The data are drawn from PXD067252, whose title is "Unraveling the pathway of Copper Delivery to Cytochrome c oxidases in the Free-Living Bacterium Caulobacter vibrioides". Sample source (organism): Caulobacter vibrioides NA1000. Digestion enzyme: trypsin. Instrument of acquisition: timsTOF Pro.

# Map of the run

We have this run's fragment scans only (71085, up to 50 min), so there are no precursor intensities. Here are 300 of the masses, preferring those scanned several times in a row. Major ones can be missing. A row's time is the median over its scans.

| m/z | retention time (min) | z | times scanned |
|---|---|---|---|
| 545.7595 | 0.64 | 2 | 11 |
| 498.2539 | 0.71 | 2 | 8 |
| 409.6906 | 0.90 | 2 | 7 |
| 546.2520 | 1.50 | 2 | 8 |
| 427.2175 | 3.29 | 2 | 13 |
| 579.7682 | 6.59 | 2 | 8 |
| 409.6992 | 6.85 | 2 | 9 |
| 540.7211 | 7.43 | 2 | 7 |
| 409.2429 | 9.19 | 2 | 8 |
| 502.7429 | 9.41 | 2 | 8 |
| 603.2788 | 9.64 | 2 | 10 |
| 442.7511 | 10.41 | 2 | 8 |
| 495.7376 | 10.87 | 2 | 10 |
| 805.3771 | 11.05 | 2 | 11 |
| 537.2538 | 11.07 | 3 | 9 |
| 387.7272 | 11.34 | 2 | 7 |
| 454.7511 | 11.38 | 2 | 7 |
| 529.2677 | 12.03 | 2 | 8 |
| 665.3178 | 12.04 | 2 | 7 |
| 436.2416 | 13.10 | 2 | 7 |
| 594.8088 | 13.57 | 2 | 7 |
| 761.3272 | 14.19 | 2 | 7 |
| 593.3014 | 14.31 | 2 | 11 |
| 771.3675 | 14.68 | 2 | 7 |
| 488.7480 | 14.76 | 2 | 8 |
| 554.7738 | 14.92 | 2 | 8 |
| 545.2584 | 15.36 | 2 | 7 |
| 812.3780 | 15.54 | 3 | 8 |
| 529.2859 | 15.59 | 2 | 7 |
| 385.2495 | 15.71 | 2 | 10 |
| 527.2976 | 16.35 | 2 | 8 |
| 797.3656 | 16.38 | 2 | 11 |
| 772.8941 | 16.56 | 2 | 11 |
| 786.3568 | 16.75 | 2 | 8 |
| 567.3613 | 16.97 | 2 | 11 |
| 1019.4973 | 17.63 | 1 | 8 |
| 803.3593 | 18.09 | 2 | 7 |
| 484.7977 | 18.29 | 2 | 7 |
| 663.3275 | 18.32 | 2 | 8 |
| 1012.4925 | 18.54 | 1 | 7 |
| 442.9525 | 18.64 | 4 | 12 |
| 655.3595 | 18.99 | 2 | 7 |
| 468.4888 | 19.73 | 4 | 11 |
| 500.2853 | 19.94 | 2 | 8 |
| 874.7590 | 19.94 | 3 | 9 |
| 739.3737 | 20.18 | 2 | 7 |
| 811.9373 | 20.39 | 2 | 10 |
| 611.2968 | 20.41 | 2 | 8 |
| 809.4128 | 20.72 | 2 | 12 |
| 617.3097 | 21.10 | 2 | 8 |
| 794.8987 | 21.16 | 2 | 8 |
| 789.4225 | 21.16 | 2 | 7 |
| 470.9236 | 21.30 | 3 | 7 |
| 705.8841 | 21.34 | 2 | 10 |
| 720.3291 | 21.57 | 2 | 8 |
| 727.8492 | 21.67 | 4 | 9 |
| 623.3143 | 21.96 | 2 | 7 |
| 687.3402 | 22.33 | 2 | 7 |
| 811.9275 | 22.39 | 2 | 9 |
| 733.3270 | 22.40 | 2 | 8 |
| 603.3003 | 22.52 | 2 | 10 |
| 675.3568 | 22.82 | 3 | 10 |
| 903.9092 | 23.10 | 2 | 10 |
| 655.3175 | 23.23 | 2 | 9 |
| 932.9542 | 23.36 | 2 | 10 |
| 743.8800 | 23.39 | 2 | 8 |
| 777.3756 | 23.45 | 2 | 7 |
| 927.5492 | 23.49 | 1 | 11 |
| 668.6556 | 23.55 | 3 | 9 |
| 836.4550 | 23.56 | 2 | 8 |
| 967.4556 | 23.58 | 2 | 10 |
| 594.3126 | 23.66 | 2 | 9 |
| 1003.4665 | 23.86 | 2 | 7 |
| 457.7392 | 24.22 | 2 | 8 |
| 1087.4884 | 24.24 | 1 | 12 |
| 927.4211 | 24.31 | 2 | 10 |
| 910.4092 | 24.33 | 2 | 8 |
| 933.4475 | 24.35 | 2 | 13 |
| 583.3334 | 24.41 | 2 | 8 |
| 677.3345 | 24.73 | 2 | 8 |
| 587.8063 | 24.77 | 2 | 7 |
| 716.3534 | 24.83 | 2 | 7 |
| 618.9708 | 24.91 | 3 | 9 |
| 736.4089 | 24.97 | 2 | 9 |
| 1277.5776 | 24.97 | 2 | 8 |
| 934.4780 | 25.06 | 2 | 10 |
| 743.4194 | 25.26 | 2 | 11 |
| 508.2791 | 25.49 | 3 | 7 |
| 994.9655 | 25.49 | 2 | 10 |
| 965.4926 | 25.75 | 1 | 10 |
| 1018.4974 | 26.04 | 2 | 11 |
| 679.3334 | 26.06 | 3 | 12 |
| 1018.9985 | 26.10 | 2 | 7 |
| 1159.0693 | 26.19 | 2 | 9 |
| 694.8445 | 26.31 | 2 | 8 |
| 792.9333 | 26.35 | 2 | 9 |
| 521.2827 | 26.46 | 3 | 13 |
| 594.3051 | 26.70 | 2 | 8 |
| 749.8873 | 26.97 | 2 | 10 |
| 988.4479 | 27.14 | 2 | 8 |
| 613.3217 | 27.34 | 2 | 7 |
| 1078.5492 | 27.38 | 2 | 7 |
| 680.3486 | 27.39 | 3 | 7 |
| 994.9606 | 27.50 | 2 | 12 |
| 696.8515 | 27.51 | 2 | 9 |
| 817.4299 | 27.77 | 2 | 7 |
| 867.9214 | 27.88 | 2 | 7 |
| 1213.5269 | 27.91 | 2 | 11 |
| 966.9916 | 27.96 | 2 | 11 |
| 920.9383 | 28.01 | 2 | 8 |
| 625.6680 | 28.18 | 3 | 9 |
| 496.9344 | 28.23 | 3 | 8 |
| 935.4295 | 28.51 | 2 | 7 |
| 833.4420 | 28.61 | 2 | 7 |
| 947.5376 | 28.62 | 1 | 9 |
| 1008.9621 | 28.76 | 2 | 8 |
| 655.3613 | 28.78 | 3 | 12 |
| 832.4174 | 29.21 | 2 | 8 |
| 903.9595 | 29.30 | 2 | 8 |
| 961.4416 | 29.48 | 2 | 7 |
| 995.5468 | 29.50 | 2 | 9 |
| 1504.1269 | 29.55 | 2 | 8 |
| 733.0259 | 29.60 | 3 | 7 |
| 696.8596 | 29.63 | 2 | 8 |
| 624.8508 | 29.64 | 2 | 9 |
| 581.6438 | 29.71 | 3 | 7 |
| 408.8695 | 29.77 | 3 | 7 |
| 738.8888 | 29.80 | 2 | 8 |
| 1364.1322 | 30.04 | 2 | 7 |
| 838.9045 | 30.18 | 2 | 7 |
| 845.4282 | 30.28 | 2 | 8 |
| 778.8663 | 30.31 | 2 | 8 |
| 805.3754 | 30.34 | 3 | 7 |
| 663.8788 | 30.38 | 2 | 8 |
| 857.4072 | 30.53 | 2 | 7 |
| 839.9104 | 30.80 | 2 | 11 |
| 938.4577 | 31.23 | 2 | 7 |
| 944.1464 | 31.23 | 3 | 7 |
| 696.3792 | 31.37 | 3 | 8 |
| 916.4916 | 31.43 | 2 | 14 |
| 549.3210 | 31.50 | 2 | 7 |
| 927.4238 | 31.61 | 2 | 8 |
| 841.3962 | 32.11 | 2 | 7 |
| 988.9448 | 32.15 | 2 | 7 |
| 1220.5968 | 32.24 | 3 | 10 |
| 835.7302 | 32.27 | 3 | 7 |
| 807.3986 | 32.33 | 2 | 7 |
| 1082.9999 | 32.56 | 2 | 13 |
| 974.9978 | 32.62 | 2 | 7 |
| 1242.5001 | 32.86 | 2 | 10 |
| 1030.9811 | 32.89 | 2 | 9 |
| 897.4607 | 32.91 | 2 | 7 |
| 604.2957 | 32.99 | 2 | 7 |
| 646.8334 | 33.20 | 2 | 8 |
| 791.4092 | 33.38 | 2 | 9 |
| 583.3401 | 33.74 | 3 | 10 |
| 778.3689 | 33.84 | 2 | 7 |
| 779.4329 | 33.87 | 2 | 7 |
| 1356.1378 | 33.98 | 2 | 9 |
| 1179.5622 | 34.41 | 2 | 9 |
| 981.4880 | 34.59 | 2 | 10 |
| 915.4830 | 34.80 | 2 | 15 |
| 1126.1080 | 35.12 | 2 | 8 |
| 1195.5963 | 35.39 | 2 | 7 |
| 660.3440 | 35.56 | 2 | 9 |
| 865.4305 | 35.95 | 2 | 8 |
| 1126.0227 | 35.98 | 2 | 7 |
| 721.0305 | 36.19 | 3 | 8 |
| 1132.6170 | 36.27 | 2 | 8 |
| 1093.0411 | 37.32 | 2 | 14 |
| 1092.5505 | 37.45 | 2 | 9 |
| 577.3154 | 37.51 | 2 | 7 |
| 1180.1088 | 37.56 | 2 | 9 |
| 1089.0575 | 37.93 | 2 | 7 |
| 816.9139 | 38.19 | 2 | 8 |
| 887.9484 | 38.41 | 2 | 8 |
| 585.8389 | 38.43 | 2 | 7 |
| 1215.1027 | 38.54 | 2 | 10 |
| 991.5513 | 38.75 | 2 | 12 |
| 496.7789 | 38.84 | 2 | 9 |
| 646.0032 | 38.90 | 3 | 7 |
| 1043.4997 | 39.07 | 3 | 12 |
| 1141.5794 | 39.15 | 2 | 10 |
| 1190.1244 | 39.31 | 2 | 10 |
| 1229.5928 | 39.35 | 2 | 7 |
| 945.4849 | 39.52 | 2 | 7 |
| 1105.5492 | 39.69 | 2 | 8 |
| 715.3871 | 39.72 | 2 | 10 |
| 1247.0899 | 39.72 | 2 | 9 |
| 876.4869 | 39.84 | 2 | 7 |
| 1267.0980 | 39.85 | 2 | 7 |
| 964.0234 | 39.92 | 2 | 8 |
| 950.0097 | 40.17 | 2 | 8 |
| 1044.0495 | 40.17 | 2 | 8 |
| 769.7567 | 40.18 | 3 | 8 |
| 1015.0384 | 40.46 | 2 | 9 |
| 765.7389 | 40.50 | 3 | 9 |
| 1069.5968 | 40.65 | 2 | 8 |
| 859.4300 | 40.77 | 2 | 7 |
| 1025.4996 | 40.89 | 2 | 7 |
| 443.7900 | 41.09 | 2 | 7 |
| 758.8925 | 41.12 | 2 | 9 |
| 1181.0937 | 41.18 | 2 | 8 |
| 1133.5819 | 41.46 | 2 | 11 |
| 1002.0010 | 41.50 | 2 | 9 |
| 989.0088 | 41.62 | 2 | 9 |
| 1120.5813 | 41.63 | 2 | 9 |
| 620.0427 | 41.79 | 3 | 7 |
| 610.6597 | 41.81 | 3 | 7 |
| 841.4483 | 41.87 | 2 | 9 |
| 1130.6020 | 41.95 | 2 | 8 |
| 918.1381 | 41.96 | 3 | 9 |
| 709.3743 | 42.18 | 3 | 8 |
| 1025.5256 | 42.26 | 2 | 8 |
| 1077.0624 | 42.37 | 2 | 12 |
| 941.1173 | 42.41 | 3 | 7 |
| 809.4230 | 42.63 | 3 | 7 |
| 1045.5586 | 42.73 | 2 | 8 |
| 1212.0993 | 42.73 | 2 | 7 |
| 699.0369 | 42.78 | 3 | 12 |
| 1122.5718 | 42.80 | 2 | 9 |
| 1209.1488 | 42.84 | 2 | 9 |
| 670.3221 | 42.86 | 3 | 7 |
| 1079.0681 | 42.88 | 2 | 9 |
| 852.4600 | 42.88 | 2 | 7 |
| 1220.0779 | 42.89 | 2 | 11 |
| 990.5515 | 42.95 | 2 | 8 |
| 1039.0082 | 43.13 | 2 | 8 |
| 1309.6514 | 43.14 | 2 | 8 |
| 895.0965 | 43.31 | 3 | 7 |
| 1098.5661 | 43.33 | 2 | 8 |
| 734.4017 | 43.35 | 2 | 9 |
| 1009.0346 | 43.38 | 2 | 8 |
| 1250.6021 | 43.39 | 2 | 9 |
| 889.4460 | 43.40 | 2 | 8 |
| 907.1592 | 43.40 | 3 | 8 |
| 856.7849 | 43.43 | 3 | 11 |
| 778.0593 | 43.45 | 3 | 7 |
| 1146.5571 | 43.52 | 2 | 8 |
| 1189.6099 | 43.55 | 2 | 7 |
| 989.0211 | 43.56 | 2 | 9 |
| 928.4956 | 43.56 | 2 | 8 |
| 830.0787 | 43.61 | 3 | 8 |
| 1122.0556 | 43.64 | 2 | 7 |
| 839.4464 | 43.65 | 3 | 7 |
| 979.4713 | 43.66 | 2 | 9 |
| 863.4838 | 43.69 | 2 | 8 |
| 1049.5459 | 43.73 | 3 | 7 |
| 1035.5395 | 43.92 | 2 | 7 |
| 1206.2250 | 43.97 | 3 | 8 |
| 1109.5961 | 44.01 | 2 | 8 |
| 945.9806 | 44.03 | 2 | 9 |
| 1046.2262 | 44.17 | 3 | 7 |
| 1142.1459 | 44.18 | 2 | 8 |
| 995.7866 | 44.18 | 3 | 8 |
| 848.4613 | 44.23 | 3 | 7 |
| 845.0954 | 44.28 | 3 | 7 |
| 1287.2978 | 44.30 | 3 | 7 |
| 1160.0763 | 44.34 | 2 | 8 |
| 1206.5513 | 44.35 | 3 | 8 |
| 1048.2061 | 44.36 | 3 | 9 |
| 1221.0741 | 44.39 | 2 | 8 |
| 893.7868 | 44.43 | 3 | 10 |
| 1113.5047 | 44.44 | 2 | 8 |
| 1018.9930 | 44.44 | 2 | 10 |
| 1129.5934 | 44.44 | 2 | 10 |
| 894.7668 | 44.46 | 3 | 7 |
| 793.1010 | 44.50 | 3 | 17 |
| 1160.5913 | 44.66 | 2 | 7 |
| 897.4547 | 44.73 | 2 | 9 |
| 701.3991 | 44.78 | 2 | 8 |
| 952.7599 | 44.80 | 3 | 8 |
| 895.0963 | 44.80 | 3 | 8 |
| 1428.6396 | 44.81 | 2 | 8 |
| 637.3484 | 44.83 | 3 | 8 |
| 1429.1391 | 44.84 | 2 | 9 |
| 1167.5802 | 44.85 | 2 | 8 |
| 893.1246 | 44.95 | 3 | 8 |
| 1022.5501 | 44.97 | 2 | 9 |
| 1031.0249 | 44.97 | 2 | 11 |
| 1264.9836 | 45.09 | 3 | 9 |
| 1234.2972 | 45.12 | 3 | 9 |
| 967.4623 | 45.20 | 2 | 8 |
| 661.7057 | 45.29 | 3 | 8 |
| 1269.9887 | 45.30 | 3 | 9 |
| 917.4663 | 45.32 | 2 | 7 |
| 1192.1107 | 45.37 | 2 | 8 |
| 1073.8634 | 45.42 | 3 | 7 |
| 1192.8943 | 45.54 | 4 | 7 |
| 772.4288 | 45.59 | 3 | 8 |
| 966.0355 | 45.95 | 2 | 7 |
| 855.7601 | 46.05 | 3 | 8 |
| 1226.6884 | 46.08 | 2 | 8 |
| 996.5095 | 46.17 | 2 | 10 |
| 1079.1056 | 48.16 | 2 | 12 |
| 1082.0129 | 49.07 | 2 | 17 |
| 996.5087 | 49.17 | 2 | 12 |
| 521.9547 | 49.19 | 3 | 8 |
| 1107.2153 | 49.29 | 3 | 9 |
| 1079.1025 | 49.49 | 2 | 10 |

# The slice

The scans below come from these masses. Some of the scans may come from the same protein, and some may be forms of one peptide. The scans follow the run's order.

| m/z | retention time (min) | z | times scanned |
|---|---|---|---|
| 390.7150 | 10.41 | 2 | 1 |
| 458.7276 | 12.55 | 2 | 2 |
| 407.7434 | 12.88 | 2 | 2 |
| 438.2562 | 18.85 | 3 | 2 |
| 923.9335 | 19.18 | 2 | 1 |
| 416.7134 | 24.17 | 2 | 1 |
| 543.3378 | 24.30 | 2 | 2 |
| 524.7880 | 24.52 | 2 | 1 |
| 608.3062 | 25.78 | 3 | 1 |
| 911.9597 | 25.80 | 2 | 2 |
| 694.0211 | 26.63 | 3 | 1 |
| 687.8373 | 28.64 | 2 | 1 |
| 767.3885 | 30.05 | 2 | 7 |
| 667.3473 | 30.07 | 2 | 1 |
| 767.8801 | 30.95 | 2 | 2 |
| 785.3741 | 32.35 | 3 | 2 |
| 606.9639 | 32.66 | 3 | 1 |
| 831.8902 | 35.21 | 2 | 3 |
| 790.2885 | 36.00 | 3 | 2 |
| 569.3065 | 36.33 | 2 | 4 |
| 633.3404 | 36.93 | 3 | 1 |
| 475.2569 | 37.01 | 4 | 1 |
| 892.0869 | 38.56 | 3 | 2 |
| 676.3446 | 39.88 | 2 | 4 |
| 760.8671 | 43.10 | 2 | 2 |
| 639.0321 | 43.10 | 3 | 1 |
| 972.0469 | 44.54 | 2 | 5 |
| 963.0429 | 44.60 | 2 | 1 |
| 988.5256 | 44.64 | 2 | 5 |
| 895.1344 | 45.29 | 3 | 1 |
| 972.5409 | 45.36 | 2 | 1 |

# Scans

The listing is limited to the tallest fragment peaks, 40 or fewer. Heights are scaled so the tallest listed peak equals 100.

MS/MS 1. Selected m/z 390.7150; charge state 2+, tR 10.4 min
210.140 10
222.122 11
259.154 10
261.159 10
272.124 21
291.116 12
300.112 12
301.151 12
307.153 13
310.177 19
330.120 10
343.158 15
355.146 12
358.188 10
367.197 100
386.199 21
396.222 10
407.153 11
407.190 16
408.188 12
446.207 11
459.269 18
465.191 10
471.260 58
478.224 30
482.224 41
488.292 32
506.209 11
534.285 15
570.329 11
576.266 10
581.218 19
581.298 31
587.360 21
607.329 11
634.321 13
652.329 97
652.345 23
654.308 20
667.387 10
Fragment matches:
y2 310.18
y3 367.20
y4 482.22
y5 581.30
y6 652.33
b5 471.26
b6 634.32
y4-NH3 465.19
b4-H2O 396.22
internal VDG 272.12
Candidate peptides:
  KAVDGYK	0.99
Protein: Pyridine nucleotide-disulfide oxidoreductase domain-containing protein 2 (CCNA_03221, A0A0H3CEC1)

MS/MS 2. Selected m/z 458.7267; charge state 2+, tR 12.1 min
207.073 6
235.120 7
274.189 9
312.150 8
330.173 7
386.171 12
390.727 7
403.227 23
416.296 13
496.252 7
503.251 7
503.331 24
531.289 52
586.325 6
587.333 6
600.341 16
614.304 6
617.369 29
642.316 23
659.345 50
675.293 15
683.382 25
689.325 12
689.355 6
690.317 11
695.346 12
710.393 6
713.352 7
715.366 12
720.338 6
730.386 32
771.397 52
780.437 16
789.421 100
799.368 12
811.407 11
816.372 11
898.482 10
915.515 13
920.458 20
Fragment matches:
y2 274.19
y3 403.23
y4 531.29
y5 659.35
y5^2 330.17
y6 730.39
b4 386.17
y5-NH3 642.32
y6-NH3 713.35
Candidate peptides:
  DAAQQEVR	0.99
Protein: Methyl-accepting chemotaxis protein (CCNA_03247, A0A0H3CEE6)

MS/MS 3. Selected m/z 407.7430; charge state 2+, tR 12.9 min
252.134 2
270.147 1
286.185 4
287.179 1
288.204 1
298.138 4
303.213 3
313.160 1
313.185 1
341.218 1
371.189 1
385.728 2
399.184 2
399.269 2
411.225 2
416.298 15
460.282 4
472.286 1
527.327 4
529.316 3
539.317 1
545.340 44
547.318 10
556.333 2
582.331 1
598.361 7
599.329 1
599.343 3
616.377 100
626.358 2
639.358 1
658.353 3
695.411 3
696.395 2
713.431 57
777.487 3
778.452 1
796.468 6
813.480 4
Fragment matches:
y2 303.21
y3 416.30
y4 545.34
y5 616.38
y6 713.43
b3 270.15
b4 399.18
y2-NH3 286.19
y3-NH3 399.27
y4-H2O 527.33
y5-H2O 598.36
b3-H2O 252.13
a4 371.19
internal PAE 298.14
internal PAEL 411.23
internal PAELK 539.32
Candidate peptides:
  TPAELKR	0.99
Protein: Bacterial ceramide synthase (bcerS, A0A0H3C8X0)

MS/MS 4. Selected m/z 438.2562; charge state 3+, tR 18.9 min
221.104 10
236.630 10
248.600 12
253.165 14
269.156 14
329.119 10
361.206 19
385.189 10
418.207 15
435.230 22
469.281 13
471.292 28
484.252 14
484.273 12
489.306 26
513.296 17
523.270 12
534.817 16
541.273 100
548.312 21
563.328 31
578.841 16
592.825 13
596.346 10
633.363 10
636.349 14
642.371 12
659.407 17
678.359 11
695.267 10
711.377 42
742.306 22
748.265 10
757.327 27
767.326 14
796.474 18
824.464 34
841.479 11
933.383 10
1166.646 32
Fragment matches:
y7 659.41
b5 469.28
b13 1166.65
y7-NH3 642.37
b7-H2O 636.35
Candidate peptides:
  AGVIQQGLVAASAK	0.60
  other	0.40
Protein: Glucan 1,4-beta-glucosidase (CCNA_00839, A0A0H3C7X7), if the peptide is right

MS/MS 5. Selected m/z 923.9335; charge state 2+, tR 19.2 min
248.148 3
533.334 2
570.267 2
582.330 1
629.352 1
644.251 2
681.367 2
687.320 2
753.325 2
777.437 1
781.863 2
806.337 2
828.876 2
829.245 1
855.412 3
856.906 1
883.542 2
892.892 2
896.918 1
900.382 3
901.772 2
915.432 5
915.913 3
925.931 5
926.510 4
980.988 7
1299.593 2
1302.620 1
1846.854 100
Fragment matches:
y16^2 781.86
y17^2 855.41
b5 570.27
b9 900.38
b13 1299.59
precursor-NH3^2 915.43
precursor 1846.85
Candidate peptides:
  HFLGDGGTDKGVDQGDTK	0.90
Protein: Glucan 1,4-beta-glucosidase (CCNA_00839, A0A0H3C7X7)

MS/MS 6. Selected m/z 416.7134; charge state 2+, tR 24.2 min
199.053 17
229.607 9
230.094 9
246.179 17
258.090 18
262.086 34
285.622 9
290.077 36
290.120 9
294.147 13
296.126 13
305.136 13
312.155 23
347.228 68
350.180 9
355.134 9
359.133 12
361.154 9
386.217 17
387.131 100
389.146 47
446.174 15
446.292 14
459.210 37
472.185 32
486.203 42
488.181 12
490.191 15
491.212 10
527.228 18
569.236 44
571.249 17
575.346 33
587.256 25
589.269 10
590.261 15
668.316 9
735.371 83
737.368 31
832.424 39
Fragment matches:
y2 246.18
y3 347.23
y4 446.29
y5 575.35
y6 735.37
b2 258.09
b3 387.13
b4 486.20
b5 587.26
b5-H2O 569.24
b6-H2O 668.32
a2 230.09
a3 359.13
precursor 832.42
internal C[Carbamidomethyl]EV 389.15
Candidate peptides:
  PC[Carbamidomethyl]EVTVK	0.98
Protein: Nucleoside-diphosphate-sugar epimerase (CCNA_02942, A0A0H3CAD1)

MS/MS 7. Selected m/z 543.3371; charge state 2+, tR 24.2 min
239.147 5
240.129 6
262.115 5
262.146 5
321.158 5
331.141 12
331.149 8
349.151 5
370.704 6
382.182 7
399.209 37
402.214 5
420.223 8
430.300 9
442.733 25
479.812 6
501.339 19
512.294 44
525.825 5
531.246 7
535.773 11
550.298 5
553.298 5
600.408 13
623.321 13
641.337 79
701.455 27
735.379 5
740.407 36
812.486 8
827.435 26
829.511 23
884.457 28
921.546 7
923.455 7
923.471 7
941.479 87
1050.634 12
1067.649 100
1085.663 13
Fragment matches:
y4 430.30
y5 501.34
y6 600.41
y7 701.46
y8 829.51
y8-NH3 812.49
b2-H2O 239.15
b9-H2O 921.55
precursor 1085.66
Candidate peptides:
  QKQTVAGLLK	0.99
Protein: Multicopper oxidase PcoA (CCNA_01015, A0A0H3C598)

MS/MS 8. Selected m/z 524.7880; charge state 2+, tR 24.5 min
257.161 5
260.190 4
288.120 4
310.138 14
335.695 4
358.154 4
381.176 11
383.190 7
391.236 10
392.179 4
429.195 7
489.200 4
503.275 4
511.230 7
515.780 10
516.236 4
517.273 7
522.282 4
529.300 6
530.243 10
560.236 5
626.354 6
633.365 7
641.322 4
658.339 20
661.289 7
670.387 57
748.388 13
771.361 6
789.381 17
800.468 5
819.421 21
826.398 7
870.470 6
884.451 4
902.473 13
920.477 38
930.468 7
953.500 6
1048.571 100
Fragment matches:
y3 391.24
y5 633.37
y6 748.39
y7 819.42
y8 920.48
b5 529.30
b6 658.34
b7 789.38
b8 902.47
b6-NH3 641.32
b7-H2O 771.36
b8-H2O 884.45
precursor-H2O^2 515.78
precursor 1048.57
internal TAD 288.12
internal ADLE 429.20
internal DLEM 489.20
Candidate peptides:
  KTADLEMIK	0.99
Protein: UvrABC system protein B (uvrB, A0A0H3CCA9)

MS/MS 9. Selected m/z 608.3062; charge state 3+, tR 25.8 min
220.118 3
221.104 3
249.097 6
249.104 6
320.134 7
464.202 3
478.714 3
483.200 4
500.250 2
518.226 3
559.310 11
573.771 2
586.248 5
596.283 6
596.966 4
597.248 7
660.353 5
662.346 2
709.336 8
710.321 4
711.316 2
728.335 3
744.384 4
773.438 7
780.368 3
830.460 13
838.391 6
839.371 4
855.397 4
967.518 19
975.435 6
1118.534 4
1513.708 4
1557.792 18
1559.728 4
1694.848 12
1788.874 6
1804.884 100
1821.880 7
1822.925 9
Fragment matches:
y5 559.31
y6 660.35
y7 773.44
y8 830.46
y9 967.52
y12^2 662.35
y14 1557.79
y15 1694.85
b2-NH3 249.10
b3-NH3 320.13
b4-NH3 483.20
b6-H2O 709.34
b6-NH3 710.32
b7-H2O 838.39
b7-NH3 839.37
b8-H2O 975.44
b10-NH3^2 573.77
b14-H2O 1559.73
b14-H2O^2 780.37
Candidate peptides:
  QHAYNLEHGITPESVK	0.99
Protein: UvrABC system protein B (uvrB, A0A0H3CCA9)

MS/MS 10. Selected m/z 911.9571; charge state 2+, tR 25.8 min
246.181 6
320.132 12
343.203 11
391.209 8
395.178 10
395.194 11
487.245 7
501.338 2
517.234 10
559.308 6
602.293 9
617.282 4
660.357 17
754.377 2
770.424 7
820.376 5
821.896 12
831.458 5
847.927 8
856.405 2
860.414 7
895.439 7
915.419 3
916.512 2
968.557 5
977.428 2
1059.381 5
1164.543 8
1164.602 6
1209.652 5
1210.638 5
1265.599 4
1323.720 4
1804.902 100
Fragment matches:
y2 246.18
y5 559.31
y6 660.36
y11 1209.65
y15^2 847.93
b7 856.41
b3-NH3 320.13
b9-NH3^2 517.23
Candidate peptides:
  QHAYNLEHGITPESVK	0.90
Protein: UvrABC system protein B (uvrB, A0A0H3CCA9)

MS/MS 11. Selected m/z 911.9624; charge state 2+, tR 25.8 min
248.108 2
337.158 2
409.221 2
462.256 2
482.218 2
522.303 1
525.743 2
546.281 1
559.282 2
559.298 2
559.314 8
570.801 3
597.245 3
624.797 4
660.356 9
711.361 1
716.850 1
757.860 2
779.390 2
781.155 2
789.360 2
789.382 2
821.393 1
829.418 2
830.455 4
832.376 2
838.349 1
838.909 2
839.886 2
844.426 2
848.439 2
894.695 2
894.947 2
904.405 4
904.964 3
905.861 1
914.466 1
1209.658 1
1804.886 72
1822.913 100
The same precursor as scan 10 and at about the same time. Shared peaks include scan 10's y5, y6 and y11.
Fragment matches:
y4 462.26
y5 559.31
y6 660.36
y8 830.46
y11 1209.66
y14^2 779.39
b3 337.16
b9^2 525.74
b14^2 789.36
b15^2 838.91
b4-H2O 482.22
b5-NH3 597.25
precursor 1822.91
Candidate peptides:
  QHAYNLEHGITPESVK	0.90
Protein: UvrABC system protein B (uvrB, A0A0H3CCA9)

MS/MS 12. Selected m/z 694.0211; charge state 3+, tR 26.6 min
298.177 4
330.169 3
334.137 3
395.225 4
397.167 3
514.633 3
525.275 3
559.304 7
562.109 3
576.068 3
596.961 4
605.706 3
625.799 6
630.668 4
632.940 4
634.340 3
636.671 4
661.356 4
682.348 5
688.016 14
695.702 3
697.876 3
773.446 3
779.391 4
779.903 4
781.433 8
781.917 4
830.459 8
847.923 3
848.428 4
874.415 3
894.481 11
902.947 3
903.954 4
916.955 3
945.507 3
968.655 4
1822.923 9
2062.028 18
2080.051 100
Relative to scan 11, the neutral mass is about 257.13 Da heavier. Recurring here: that scan's y5, y8 and y14^2.
Fragment matches:
y5 559.30
y7 773.45
y8 830.46
y14^2 779.39
y15^2 847.92
y16 1822.92
b10^2 625.80
b15^2 874.42
y16-H2O^2 902.95
precursor-H2O^3 688.02
y15^2 13C 848.43
Candidate peptides:
  EKQHAYNLEHGITPESVK	0.90
Protein: UvrABC system protein B (uvrB, A0A0H3CCA9)

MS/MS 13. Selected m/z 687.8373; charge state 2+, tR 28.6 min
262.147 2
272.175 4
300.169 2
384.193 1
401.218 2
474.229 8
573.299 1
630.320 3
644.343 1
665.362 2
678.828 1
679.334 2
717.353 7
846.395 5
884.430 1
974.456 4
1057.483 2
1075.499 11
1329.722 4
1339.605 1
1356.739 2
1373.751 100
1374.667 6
Fragment matches:
y2 262.15
y4 474.23
y5 573.30
y6 630.32
y7 717.35
y8 846.40
y9 974.46
y10 1075.50
b2 300.17
b3 401.22
y10-H2O 1057.48
a2 272.18
precursor-H2O^2 678.83
precursor 1374.67
precursor-H2O^2 13C 679.33
Candidate peptides:
  WLTQESGVPDSR	0.99
Protein: Nucleoside-diphosphate-sugar epimerase (CCNA_02942, A0A0H3CAD1)

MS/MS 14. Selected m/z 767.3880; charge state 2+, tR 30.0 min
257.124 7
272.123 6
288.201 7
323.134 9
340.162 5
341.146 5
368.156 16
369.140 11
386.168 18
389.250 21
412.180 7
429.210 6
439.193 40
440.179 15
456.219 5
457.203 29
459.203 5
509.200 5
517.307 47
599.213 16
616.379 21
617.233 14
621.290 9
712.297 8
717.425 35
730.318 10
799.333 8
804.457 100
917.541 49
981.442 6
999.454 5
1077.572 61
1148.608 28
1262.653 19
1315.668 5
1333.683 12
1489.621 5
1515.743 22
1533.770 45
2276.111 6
Fragment matches:
y2 288.20
y3 389.25
y4 517.31
y5 616.38
y6 717.43
y7 804.46
y8 917.54
y9 1077.57
y10 1148.61
y11 1262.65
y12 1333.68
b3 272.12
b4 386.17
b5 457.20
b6 617.23
b7 730.32
y12-H2O 1315.67
b4-H2O 368.16
b4-NH3 369.14
b5-H2O 439.19
b5-NH3 440.18
b8-H2O 799.33
b10-H2O 999.45
a5 429.21
precursor 1533.77
internal AAN 257.12
internal NAC[Carbamidomethyl]L 459.20
Candidate peptides:
  EAANAC[Carbamidomethyl]LSTVQTLR	0.99
Protein: 6,7-dimethyl-8-ribityllumazine synthase 1 (ribH1, Q9A9S4)

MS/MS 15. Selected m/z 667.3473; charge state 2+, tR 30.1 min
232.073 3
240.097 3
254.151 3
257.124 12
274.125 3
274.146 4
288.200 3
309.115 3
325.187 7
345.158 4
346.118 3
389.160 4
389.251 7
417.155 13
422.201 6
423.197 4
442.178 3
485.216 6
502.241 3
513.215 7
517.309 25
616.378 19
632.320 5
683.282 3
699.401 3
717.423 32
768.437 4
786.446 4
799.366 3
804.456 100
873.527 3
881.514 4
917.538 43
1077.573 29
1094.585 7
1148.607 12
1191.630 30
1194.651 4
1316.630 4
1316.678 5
Relative to scan 14, this peptide measures about 200.08 Da lighter. The peaks in common include that scan's y3, y4, y5, y6, y7, y8, y9 and y10. Moved by the same mass: scan 14's b5 to 257.12 (b3 here), b6 to 417.16 (b4 here).
Fragment matches:
y2 288.20
y3 389.25
y4 517.31
y5 616.38
y6 717.42
y7 804.46
y8 917.54
y9 1077.57
y10 1148.61
b3 257.12
b4 417.16
y7-H2O 786.45
b3-NH3 240.10
b5-NH3 513.22
b8-H2O 799.37
a4 389.16
internal AC[Carbamidomethyl] 232.07
internal AC[Carbamidomethyl]L 345.16
internal NAC[Carbamidomethyl] 346.12
Candidate peptides:
  ANAC[Carbamidomethyl]LSTVQTLR	0.99
Protein: 6,7-dimethyl-8-ribityllumazine synthase 1 (ribH1, Q9A9S4)

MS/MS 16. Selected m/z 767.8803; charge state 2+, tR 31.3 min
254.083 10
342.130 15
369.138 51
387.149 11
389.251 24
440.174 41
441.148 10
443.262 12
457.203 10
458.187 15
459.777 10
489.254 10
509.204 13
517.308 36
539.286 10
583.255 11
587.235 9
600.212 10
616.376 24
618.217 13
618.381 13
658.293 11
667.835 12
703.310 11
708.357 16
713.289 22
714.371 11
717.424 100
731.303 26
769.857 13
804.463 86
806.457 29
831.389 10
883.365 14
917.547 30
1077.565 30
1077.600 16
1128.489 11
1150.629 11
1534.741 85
Relative to scan 14, this peptide measures about 0.98 Da heavier. The peaks in common include scan 14's y3, y4, y5, y6, y7, y8 and y9. Shifted by that mass: scan 14's b4 to 387.15, b5 to 458.19, b6 to 618.22, b7 to 731.30.
Fragment matches:
y3 389.25
y4 517.31
y5 616.38
y6 717.42
y7 804.46
y8 917.55
y9 1077.57
y9^2 539.29
y12^2 667.84
b4 387.15
b5 458.19
b6 618.22
b7 731.30
b4-H2O 369.14
b5-H2O 440.17
b6-H2O 600.21
b7-H2O 713.29
b11-H2O 1128.49
a7 703.31
precursor 1534.74
Candidate peptides:
  EAAN[Deamidated]AC[Carbamidomethyl]LSTVQTLR	0.95
Protein: 6,7-dimethyl-8-ribityllumazine synthase 1 (ribH1, Q9A9S4)

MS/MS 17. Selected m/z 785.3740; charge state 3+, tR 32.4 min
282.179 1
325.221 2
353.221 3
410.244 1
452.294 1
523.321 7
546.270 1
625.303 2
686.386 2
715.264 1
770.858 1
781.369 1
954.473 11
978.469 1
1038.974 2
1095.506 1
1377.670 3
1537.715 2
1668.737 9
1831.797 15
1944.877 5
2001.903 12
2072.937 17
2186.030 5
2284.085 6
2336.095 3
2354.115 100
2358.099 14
Fragment matches:
y11 954.47
y12^2 546.27
y14^2 625.30
y16 1377.67
y17 1537.72
y19 1831.80
y20 1944.88
y21 2001.90
y22 2072.94
y23 2186.03
b3 282.18
b4 353.22
b5 410.24
b6 523.32
b7 686.39
b18 1668.74
a4 325.22
precursor 2354.12
Candidate peptides:
  APIAGLYMC[Carbamidomethyl]GAGTHPGGGVSGNPGR	0.99
Protein: Pyridine nucleotide-disulfide oxidoreductase domain-containing protein 2 (CCNA_03221, A0A0H3CEC1)

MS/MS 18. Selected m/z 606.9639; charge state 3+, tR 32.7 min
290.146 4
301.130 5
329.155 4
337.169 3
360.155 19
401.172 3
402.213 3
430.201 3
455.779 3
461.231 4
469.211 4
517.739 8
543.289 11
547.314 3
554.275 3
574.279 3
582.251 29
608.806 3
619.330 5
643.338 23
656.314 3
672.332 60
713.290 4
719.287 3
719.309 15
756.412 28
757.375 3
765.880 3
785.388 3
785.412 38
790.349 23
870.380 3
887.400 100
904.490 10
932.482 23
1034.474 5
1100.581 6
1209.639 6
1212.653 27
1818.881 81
Fragment matches:
y2 290.15
y4 582.25
y5 719.31
y5^2 360.16
y6 790.35
y7 887.40
y8 1034.47
y8^2 517.74
y9^2 574.28
b3 329.16
b4 430.20
b5 543.29
b6 672.33
b7 785.41
b8 932.48
b10 1100.58
y3-H2O 401.17
y7-NH3 870.38
a8 904.49
precursor 1818.88
internal HY 301.13
internal PAHYED 713.29
Candidate peptides:
  RGDTIEIFPAHYEDR	0.99
Protein: UvrABC system protein B (uvrB, A0A0H3CCA9)

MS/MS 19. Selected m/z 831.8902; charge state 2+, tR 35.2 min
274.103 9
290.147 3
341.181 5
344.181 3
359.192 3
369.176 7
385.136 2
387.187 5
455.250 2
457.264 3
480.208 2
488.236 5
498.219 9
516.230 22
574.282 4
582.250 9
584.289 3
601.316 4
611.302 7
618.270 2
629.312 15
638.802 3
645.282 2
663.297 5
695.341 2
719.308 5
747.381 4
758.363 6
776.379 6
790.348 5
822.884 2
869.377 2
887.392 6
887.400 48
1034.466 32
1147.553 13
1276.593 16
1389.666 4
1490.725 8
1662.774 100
Against scan 18, this peptide measures about 156.10 Da lighter. Shared peaks include that scan's y2, y4, y5, y6, y7, y8 and y9^2. Shifted by that mass: scan 18's b4 to 274.10 (b3 here), b5 to 387.19 (b4 here), b6 to 516.23 (b5 here), b7 to 629.31 (b6 here), b8 to 776.38 (b7 here).
Fragment matches:
y2 290.15
y4 582.25
y5 719.31
y6 790.35
y7 887.40
y8 1034.47
y9 1147.55
y9^2 574.28
y10 1276.59
y10^2 638.80
y11 1389.67
y11^2 695.34
y12 1490.73
b3 274.10
b4 387.19
b5 516.23
b6 629.31
b7 776.38
b4-H2O 369.18
b5-H2O 498.22
b6-H2O 611.30
b7-H2O 758.36
a4 359.19
a5 488.24
a6 601.32
precursor-H2O^2 822.88
precursor 1662.77
internal TIE 344.18
internal TIEI 457.26
Candidate peptides:
  GDTIEIFPAHYEDR	0.99
Protein: UvrABC system protein B (uvrB, A0A0H3CCA9)

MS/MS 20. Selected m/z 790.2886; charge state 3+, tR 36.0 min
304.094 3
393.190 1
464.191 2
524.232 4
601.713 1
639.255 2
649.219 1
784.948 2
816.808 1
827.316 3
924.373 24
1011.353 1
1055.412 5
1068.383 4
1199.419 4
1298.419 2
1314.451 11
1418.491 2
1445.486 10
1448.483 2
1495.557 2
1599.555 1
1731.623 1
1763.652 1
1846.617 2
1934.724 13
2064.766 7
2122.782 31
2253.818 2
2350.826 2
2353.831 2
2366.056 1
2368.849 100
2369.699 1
Fragment matches:
y3 393.19
y4 524.23
y5 639.26
y7 827.32
y8 924.37
y9 1055.41
y13 1495.56
y14^2 816.81
y15 1763.65
y17 1934.72
y19 2122.78
y20 2253.82
b3 304.09
b9 1011.35
b10 1068.38
b11 1199.42
b12 1314.45
b13 1445.49
b15 1599.56
b12-NH3^2 649.22
precursor 2368.85
Candidate peptides:
  DMGMGNMHHGMDMPGMDMSMR	0.99
Protein: Multicopper oxidase PcoA (CCNA_01015, A0A0H3C598)

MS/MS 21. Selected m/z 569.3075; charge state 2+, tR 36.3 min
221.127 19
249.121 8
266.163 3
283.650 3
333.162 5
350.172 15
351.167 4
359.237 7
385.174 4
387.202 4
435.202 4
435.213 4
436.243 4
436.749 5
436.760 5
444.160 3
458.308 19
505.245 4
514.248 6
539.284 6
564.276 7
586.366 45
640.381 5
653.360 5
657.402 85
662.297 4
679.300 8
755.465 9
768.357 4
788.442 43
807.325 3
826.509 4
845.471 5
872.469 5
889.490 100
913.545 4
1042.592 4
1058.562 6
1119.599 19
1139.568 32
Fragment matches:
y3 359.24
y4 458.31
y5 586.37
y6 657.40
y7 788.44
y8 889.49
b2 249.12
b3 350.17
y6-NH3 640.38
y8-NH3 872.47
y8-H2O^2 436.24
b6-H2O 662.30
a2 221.13
Candidate peptides:
  TFTMAQVIAR	0.99
Protein: UvrABC system protein B (uvrB, A0A0H3CCA9)

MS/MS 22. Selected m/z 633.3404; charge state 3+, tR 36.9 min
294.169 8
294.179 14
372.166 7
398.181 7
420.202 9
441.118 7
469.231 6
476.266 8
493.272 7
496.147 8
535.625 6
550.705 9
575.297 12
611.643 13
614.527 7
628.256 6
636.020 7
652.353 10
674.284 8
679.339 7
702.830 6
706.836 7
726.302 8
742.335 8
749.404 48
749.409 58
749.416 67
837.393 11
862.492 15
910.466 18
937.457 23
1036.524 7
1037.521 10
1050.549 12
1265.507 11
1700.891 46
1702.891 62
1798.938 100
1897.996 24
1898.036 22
Fragment matches:
y5 652.35
y6 749.40
y7 862.49
y15 1798.94
b3 294.18
b8 937.46
b8^2 469.23
b9 1036.52
precursor 1898.00
internal PHMFD 628.26
Candidate peptides:
  VPPHMFDLVIPPKHDR	0.90
Protein: Nucleoside-diphosphate-sugar epimerase (CCNA_02942, A0A0H3CAD1)

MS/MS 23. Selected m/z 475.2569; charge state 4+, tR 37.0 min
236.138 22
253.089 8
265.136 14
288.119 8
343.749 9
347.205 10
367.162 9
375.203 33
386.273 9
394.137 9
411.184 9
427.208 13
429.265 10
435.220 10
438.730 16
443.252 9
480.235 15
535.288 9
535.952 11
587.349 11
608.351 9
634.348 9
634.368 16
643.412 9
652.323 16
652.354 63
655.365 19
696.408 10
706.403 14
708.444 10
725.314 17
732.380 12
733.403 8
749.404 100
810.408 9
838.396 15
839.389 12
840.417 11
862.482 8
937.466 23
The same neutral mass as scan 22, at another charge and at about the same time. Recurring here: scan 22's b8, y5, y6 and y7.
Fragment matches:
y3 427.21
y5 652.35
y6 749.40
y6^2 375.20
y7 862.48
b8 937.47
y5-H2O 634.35
y6-NH3 732.38
Candidate peptides:
  VPPHMFDLVIPPKHDR	0.90
Protein: Nucleoside-diphosphate-sugar epimerase (CCNA_02942, A0A0H3CAD1)

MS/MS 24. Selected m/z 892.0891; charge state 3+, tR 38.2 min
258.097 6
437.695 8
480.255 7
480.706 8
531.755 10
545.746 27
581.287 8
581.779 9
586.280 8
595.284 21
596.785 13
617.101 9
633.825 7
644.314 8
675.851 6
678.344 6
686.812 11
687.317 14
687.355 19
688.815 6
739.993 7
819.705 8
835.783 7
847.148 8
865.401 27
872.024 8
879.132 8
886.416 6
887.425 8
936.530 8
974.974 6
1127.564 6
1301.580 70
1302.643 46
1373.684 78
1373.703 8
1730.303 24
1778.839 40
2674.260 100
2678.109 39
Fragment matches:
y4 480.26
y5 595.28
y11 1301.58
y12^2 686.81
b10^2 545.75
b12 1302.64
b13 1373.68
b13^2 687.36
b18^2 974.97
b11-H2O^2 586.28
b13-H2O^2 678.34
precursor-NH3^3 886.42
precursor 2674.26
y12^2 13C 687.32
Candidate peptides:
  ETAEHHQSGIVIAPSLDYMDAAYR	0.90
Protein: Pyridine nucleotide-disulfide oxidoreductase domain-containing protein 2 (CCNA_03221, A0A0H3CEC1)

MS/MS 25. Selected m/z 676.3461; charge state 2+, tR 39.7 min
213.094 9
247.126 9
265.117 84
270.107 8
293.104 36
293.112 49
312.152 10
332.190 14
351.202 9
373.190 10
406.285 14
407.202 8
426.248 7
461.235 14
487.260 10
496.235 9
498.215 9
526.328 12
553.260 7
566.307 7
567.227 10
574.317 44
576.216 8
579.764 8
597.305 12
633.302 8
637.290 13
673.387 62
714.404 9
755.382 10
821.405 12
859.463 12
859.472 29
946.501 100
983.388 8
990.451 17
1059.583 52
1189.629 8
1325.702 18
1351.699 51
Fragment matches:
y3 332.19
y4 461.24
y5 574.32
y6 673.39
y7 859.46
y8 946.50
y9 1059.58
b2 293.11
a2 265.12
Candidate peptides:
  YEISWVLEANK	0.99
Protein: Bacterial ceramide synthase (bcerS, A0A0H3C8X0)

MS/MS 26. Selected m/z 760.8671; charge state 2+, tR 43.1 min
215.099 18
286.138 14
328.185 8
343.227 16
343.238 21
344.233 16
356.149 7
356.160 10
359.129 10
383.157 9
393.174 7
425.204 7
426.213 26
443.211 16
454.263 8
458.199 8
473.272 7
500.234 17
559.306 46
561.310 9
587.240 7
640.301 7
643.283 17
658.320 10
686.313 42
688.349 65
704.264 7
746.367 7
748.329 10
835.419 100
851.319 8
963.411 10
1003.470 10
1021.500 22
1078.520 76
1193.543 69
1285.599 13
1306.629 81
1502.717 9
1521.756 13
Fragment matches:
y5 559.31
y6 688.35
y7 835.42
y8 1021.50
y9 1078.52
y10 1193.54
y11 1306.63
b3 328.19
b4 443.21
b5 500.23
b6 686.31
y4-H2O 454.26
b4-H2O 425.20
a6 658.32
internal LDG 286.14
Candidate peptides:
  DVLDGWFESEPVK	0.99
Protein: Pyridine nucleotide-disulfide oxidoreductase domain-containing protein 2 (CCNA_03221, A0A0H3CEC1)

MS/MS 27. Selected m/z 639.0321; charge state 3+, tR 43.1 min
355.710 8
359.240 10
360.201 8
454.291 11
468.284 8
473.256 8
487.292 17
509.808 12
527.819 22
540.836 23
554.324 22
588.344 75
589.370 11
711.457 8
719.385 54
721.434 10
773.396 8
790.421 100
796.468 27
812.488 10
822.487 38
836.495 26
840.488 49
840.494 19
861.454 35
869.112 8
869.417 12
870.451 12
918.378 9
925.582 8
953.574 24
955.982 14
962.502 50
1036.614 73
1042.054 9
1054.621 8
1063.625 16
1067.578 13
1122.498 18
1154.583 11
Fragment matches:
y3 359.24
y4 487.29
y5 588.34
y6 719.39
y6^2 360.20
y7 790.42
y8 861.45
y9 962.50
b8 840.49
b9 953.57
b10 1054.62
b10^2 527.82
y7-NH3 773.40
b7-H2O 721.43
b8-H2O 822.49
b9-H2O^2 468.28
b10-H2O 1036.61
b11-H2O^2 554.32
a9 925.58
Candidate peptides:
  SIARPITTLTAAMTQLAR	0.90
Protein: Methyl-accepting chemotaxis protein (CCNA_03247, A0A0H3CEE6)

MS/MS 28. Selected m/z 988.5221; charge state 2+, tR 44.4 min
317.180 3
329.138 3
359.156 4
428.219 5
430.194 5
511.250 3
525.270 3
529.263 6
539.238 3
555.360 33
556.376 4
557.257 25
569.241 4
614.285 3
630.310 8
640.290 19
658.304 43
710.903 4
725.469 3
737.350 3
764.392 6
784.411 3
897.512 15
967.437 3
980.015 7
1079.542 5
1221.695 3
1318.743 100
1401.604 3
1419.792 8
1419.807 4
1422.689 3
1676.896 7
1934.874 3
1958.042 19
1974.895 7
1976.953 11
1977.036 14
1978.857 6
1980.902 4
Fragment matches:
y5 555.36
y7 725.47
y9 897.51
y12 1221.70
y13 1318.74
y14 1419.79
y16 1676.90
b4 428.22
b5 557.26
b6 658.30
b10 1079.54
b5-H2O 539.24
b6-H2O 640.29
b7-H2O 737.35
a5 529.26
a6 630.31
precursor-NH3^2 980.02
internal QET 359.16
internal AQET 430.19
Candidate peptides:
  DLAQETPPNLGDGLPGLLR	0.90
Protein: Pyridine nucleotide-disulfide oxidoreductase domain-containing protein 2 (CCNA_03221, A0A0H3CEC1)

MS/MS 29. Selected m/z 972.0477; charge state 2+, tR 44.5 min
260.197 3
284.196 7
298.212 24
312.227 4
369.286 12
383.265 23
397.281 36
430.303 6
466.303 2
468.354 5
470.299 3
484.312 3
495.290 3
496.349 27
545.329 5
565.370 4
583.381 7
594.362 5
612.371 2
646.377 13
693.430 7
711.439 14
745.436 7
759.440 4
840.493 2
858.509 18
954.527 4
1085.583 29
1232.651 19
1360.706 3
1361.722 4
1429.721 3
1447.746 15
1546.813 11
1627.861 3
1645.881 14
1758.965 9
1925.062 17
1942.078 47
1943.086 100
Fragment matches:
y2 260.20
y4 430.30
y5 545.33
y6 646.38
y10 1085.58
y11 1232.65
y12 1360.71
y13 1447.75
y14 1546.81
y15 1645.88
y16 1758.97
b3 298.21
b4 397.28
b5 496.35
b6 583.38
b7 711.44
b8 858.51
y13-H2O 1429.72
y15-H2O 1627.86
b6-H2O 565.37
b7-H2O 693.43
b8-H2O 840.49
a4 369.29
a5 468.35
precursor 1943.09
internal AIV 284.20
internal IVV 312.23
internal AIVV 383.27
Candidate peptides:
  IAIVVSQFNPEVTDGLLK	0.99
Protein: 6,7-dimethyl-8-ribityllumazine synthase 1 (ribH1, Q9A9S4)

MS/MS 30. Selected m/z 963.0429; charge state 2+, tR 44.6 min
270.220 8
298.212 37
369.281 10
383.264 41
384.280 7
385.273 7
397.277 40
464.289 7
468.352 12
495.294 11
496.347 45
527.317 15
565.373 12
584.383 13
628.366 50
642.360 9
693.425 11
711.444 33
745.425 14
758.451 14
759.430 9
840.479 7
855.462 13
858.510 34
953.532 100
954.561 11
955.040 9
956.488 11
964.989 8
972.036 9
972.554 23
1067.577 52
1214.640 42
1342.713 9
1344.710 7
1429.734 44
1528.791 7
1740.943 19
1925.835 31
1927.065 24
Relative to scan 29, the neutral mass is about 18.01 Da lighter. The peaks in common include that scan's b3, b4, b5, b7 and b8. Shifted by that mass: that scan's y5 to 527.32, y6 to 628.37, y10 to 1067.58, y11 to 1214.64, y12 to 1342.71.
Fragment matches:
y5 527.32
y6 628.37
y9 953.53
y10 1067.58
y11 1214.64
y12 1342.71
y13 1429.73
y14 1528.79
y16 1740.94
b3 298.21
b4 397.28
b5 496.35
b7 711.44
b8 858.51
b9 972.55
b6-H2O 565.37
b7-H2O 693.43
a3 270.22
a5 468.35
internal AIVV 383.26
Candidate peptides:
  IAIVVSQFNPEVTD[Dehydrated]GLLK	0.75
  IAIVVSQFNPEVT[Dehydrated]DGLLK	0.10
  other	0.15
Protein: 6,7-dimethyl-8-ribityllumazine synthase 1 (ribH1, Q9A9S4)

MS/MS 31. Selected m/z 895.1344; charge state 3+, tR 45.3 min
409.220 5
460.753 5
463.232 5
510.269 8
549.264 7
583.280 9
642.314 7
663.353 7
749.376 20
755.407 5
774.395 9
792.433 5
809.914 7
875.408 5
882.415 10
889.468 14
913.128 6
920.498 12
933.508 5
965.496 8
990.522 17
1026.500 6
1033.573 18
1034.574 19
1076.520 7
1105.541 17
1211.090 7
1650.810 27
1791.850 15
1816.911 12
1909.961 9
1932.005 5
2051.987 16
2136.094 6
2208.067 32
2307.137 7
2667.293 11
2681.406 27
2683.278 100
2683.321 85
Fragment matches:
y3 409.22
y4 510.27
y15 1650.81
b8 792.43
b9 920.50
b9^2 460.75
b10 1033.57
b18 1816.91
b19^2 965.50
y11-H2O^2 583.28
precursor-NH3^3 889.47
b10 13C 1034.57
Candidate peptides:
  AAQIAHSIQIPLEQDGGSLLMTFSR	0.90
Protein: Nucleoside-diphosphate-sugar epimerase (CCNA_02942, A0A0H3CAD1)

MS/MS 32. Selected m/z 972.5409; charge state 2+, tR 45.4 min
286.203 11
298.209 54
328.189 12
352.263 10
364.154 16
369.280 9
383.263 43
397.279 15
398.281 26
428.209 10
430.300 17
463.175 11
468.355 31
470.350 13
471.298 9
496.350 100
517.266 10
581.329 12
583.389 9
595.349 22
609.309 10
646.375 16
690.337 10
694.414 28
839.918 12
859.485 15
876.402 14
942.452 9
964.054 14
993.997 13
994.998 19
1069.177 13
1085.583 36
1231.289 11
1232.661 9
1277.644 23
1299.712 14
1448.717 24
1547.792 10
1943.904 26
Relative to scan 29, this peptide measures about 0.99 Da heavier. The peaks in common include scan 29's b3, b4, b5, b6, y4, y6, y10 and y11. Moved by the same mass: scan 29's b8 to 859.49, y13 to 1448.72, y14 to 1547.79.
Fragment matches:
y4 430.30
y6 646.38
y10 1085.58
y11 1232.66
y13 1448.72
y14 1547.79
b3 298.21
b4 397.28
b5 496.35
b6 583.39
b8 859.49
b7-H2O 694.41
a5 468.36
internal AIVV 383.26
Candidate peptides:
  IAIVVSQ[Deamidated]FNPEVTDGLLK	0.90
Protein: 6,7-dimethyl-8-ribityllumazine synthase 1 (ribH1, Q9A9S4)

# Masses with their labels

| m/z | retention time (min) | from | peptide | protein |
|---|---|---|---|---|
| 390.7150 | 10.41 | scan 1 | KAVDGYK | Pyridine nucleotide-disulfide oxidoreductase domain-containing protein 2 (A0A0H3CEC1) |
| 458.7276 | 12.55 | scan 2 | DAAQQEVR | Methyl-accepting chemotaxis protein (A0A0H3CEE6) |
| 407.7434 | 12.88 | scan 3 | TPAELKR | bcerS |
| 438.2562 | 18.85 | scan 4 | AGVIQQGLVAASAK (uncertain) | Glucan 1,4-beta-glucosidase (A0A0H3C7X7), if the peptide is right |
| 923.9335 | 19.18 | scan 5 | HFLGDGGTDKGVDQGDTK | Glucan 1,4-beta-glucosidase (A0A0H3C7X7) |
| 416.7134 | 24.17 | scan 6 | PC[Carbamidomethyl]EVTVK | Nucleoside-diphosphate-sugar epimerase (A0A0H3CAD1) |
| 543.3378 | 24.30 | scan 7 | QKQTVAGLLK | Multicopper oxidase PcoA (A0A0H3C598) |
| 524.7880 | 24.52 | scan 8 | KTADLEMIK | uvrB |
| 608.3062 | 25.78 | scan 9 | QHAYNLEHGITPESVK | uvrB |
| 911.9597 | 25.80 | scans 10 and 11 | QHAYNLEHGITPESVK | uvrB |
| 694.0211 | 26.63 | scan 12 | EKQHAYNLEHGITPESVK | uvrB |
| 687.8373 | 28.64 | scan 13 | WLTQESGVPDSR | Nucleoside-diphosphate-sugar epimerase (A0A0H3CAD1) |
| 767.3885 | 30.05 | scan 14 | EAANAC[Carbamidomethyl]LSTVQTLR | ribH1 |
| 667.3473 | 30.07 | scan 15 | ANAC[Carbamidomethyl]LSTVQTLR | ribH1 |
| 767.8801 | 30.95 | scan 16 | EAAN[Deamidated]AC[Carbamidomethyl]LSTVQTLR | ribH1 |
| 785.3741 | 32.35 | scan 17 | APIAGLYMC[Carbamidomethyl]GAGTHPGGGVSGNPGR | Pyridine nucleotide-disulfide oxidoreductase domain-containing protein 2 (A0A0H3CEC1) |
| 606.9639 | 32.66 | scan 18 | RGDTIEIFPAHYEDR | uvrB |
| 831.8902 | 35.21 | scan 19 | GDTIEIFPAHYEDR | uvrB |
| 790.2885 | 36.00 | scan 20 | DMGMGNMHHGMDMPGMDMSMR | Multicopper oxidase PcoA (A0A0H3C598) |
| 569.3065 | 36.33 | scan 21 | TFTMAQVIAR | uvrB |
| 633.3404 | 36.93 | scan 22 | VPPHMFDLVIPPKHDR | Nucleoside-diphosphate-sugar epimerase (A0A0H3CAD1) |
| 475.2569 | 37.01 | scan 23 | VPPHMFDLVIPPKHDR | Nucleoside-diphosphate-sugar epimerase (A0A0H3CAD1) |
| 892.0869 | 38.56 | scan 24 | ETAEHHQSGIVIAPSLDYMDAAYR | Pyridine nucleotide-disulfide oxidoreductase domain-containing protein 2 (A0A0H3CEC1) |
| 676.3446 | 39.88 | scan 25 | YEISWVLEANK | bcerS |
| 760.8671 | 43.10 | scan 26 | DVLDGWFESEPVK | Pyridine nucleotide-disulfide oxidoreductase domain-containing protein 2 (A0A0H3CEC1) |
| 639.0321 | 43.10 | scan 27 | SIARPITTLTAAMTQLAR | Methyl-accepting chemotaxis protein (A0A0H3CEE6) |
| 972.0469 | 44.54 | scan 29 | IAIVVSQFNPEVTDGLLK | ribH1 |
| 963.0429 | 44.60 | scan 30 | IAIVVSQFNPEVTD[Dehydrated]GLLK (site uncertain) | ribH1 |
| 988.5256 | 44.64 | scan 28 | DLAQETPPNLGDGLPGLLR | Pyridine nucleotide-disulfide oxidoreductase domain-containing protein 2 (A0A0H3CEC1) |
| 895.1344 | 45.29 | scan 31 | AAQIAHSIQIPLEQDGGSLLMTFSR | Nucleoside-diphosphate-sugar epimerase (A0A0H3CAD1) |
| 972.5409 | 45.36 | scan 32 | IAIVVSQ[Deamidated]FNPEVTDGLLK | ribH1 |

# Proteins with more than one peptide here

- Scans 1, 17, 24, 26 and 28: 5 peptides of Pyridine nucleotide-disulfide oxidoreductase domain-containing protein 2 (CCNA_03221, A0A0H3CEC1). These scans cover residues 140-158, 187-199, 320-326, 351-374 and 496-520 of its 543 residues.
- Scans 2 and 27: 2 peptides of Methyl-accepting chemotaxis protein (CCNA_03247, A0A0H3CEE6). These scans cover residues 142-149 and 214-231 of its 613 residues.
- Scans 3 and 25: 2 peptides of Bacterial ceramide synthase (bcerS, A0A0H3C8X0). These scans cover residues 17-23 and 350-360 of its 384 residues.
- Scans 6, 13, 22, 23 and 31: 4 peptides of Nucleoside-diphosphate-sugar epimerase (CCNA_02942, A0A0H3CAD1). These scans cover residues 42-48, 70-81, 122-137 and 195-219 of its 389 residues.
- Scans 7 and 20: 2 peptides of Multicopper oxidase PcoA (CCNA_01015, A0A0H3C598). These scans cover residues 199-208 and 361-381 of its 561 residues.
- Scans 8, 9, 10, 11, 12, 18, 19 and 21: 6 peptides of UvrABC system protein B (uvrB, A0A0H3CCA9). These scans cover residues 88-97, 238-252, 276-284 and 619-636 of its 749 residues.
- Scans 14, 15, 16, 29, 30 and 32: 3 peptides of 6,7-dimethyl-8-ribityllumazine synthase 1 (ribH1, Q9A9S4). These scans cover residues 9-26 and 132-145 of its 153 residues.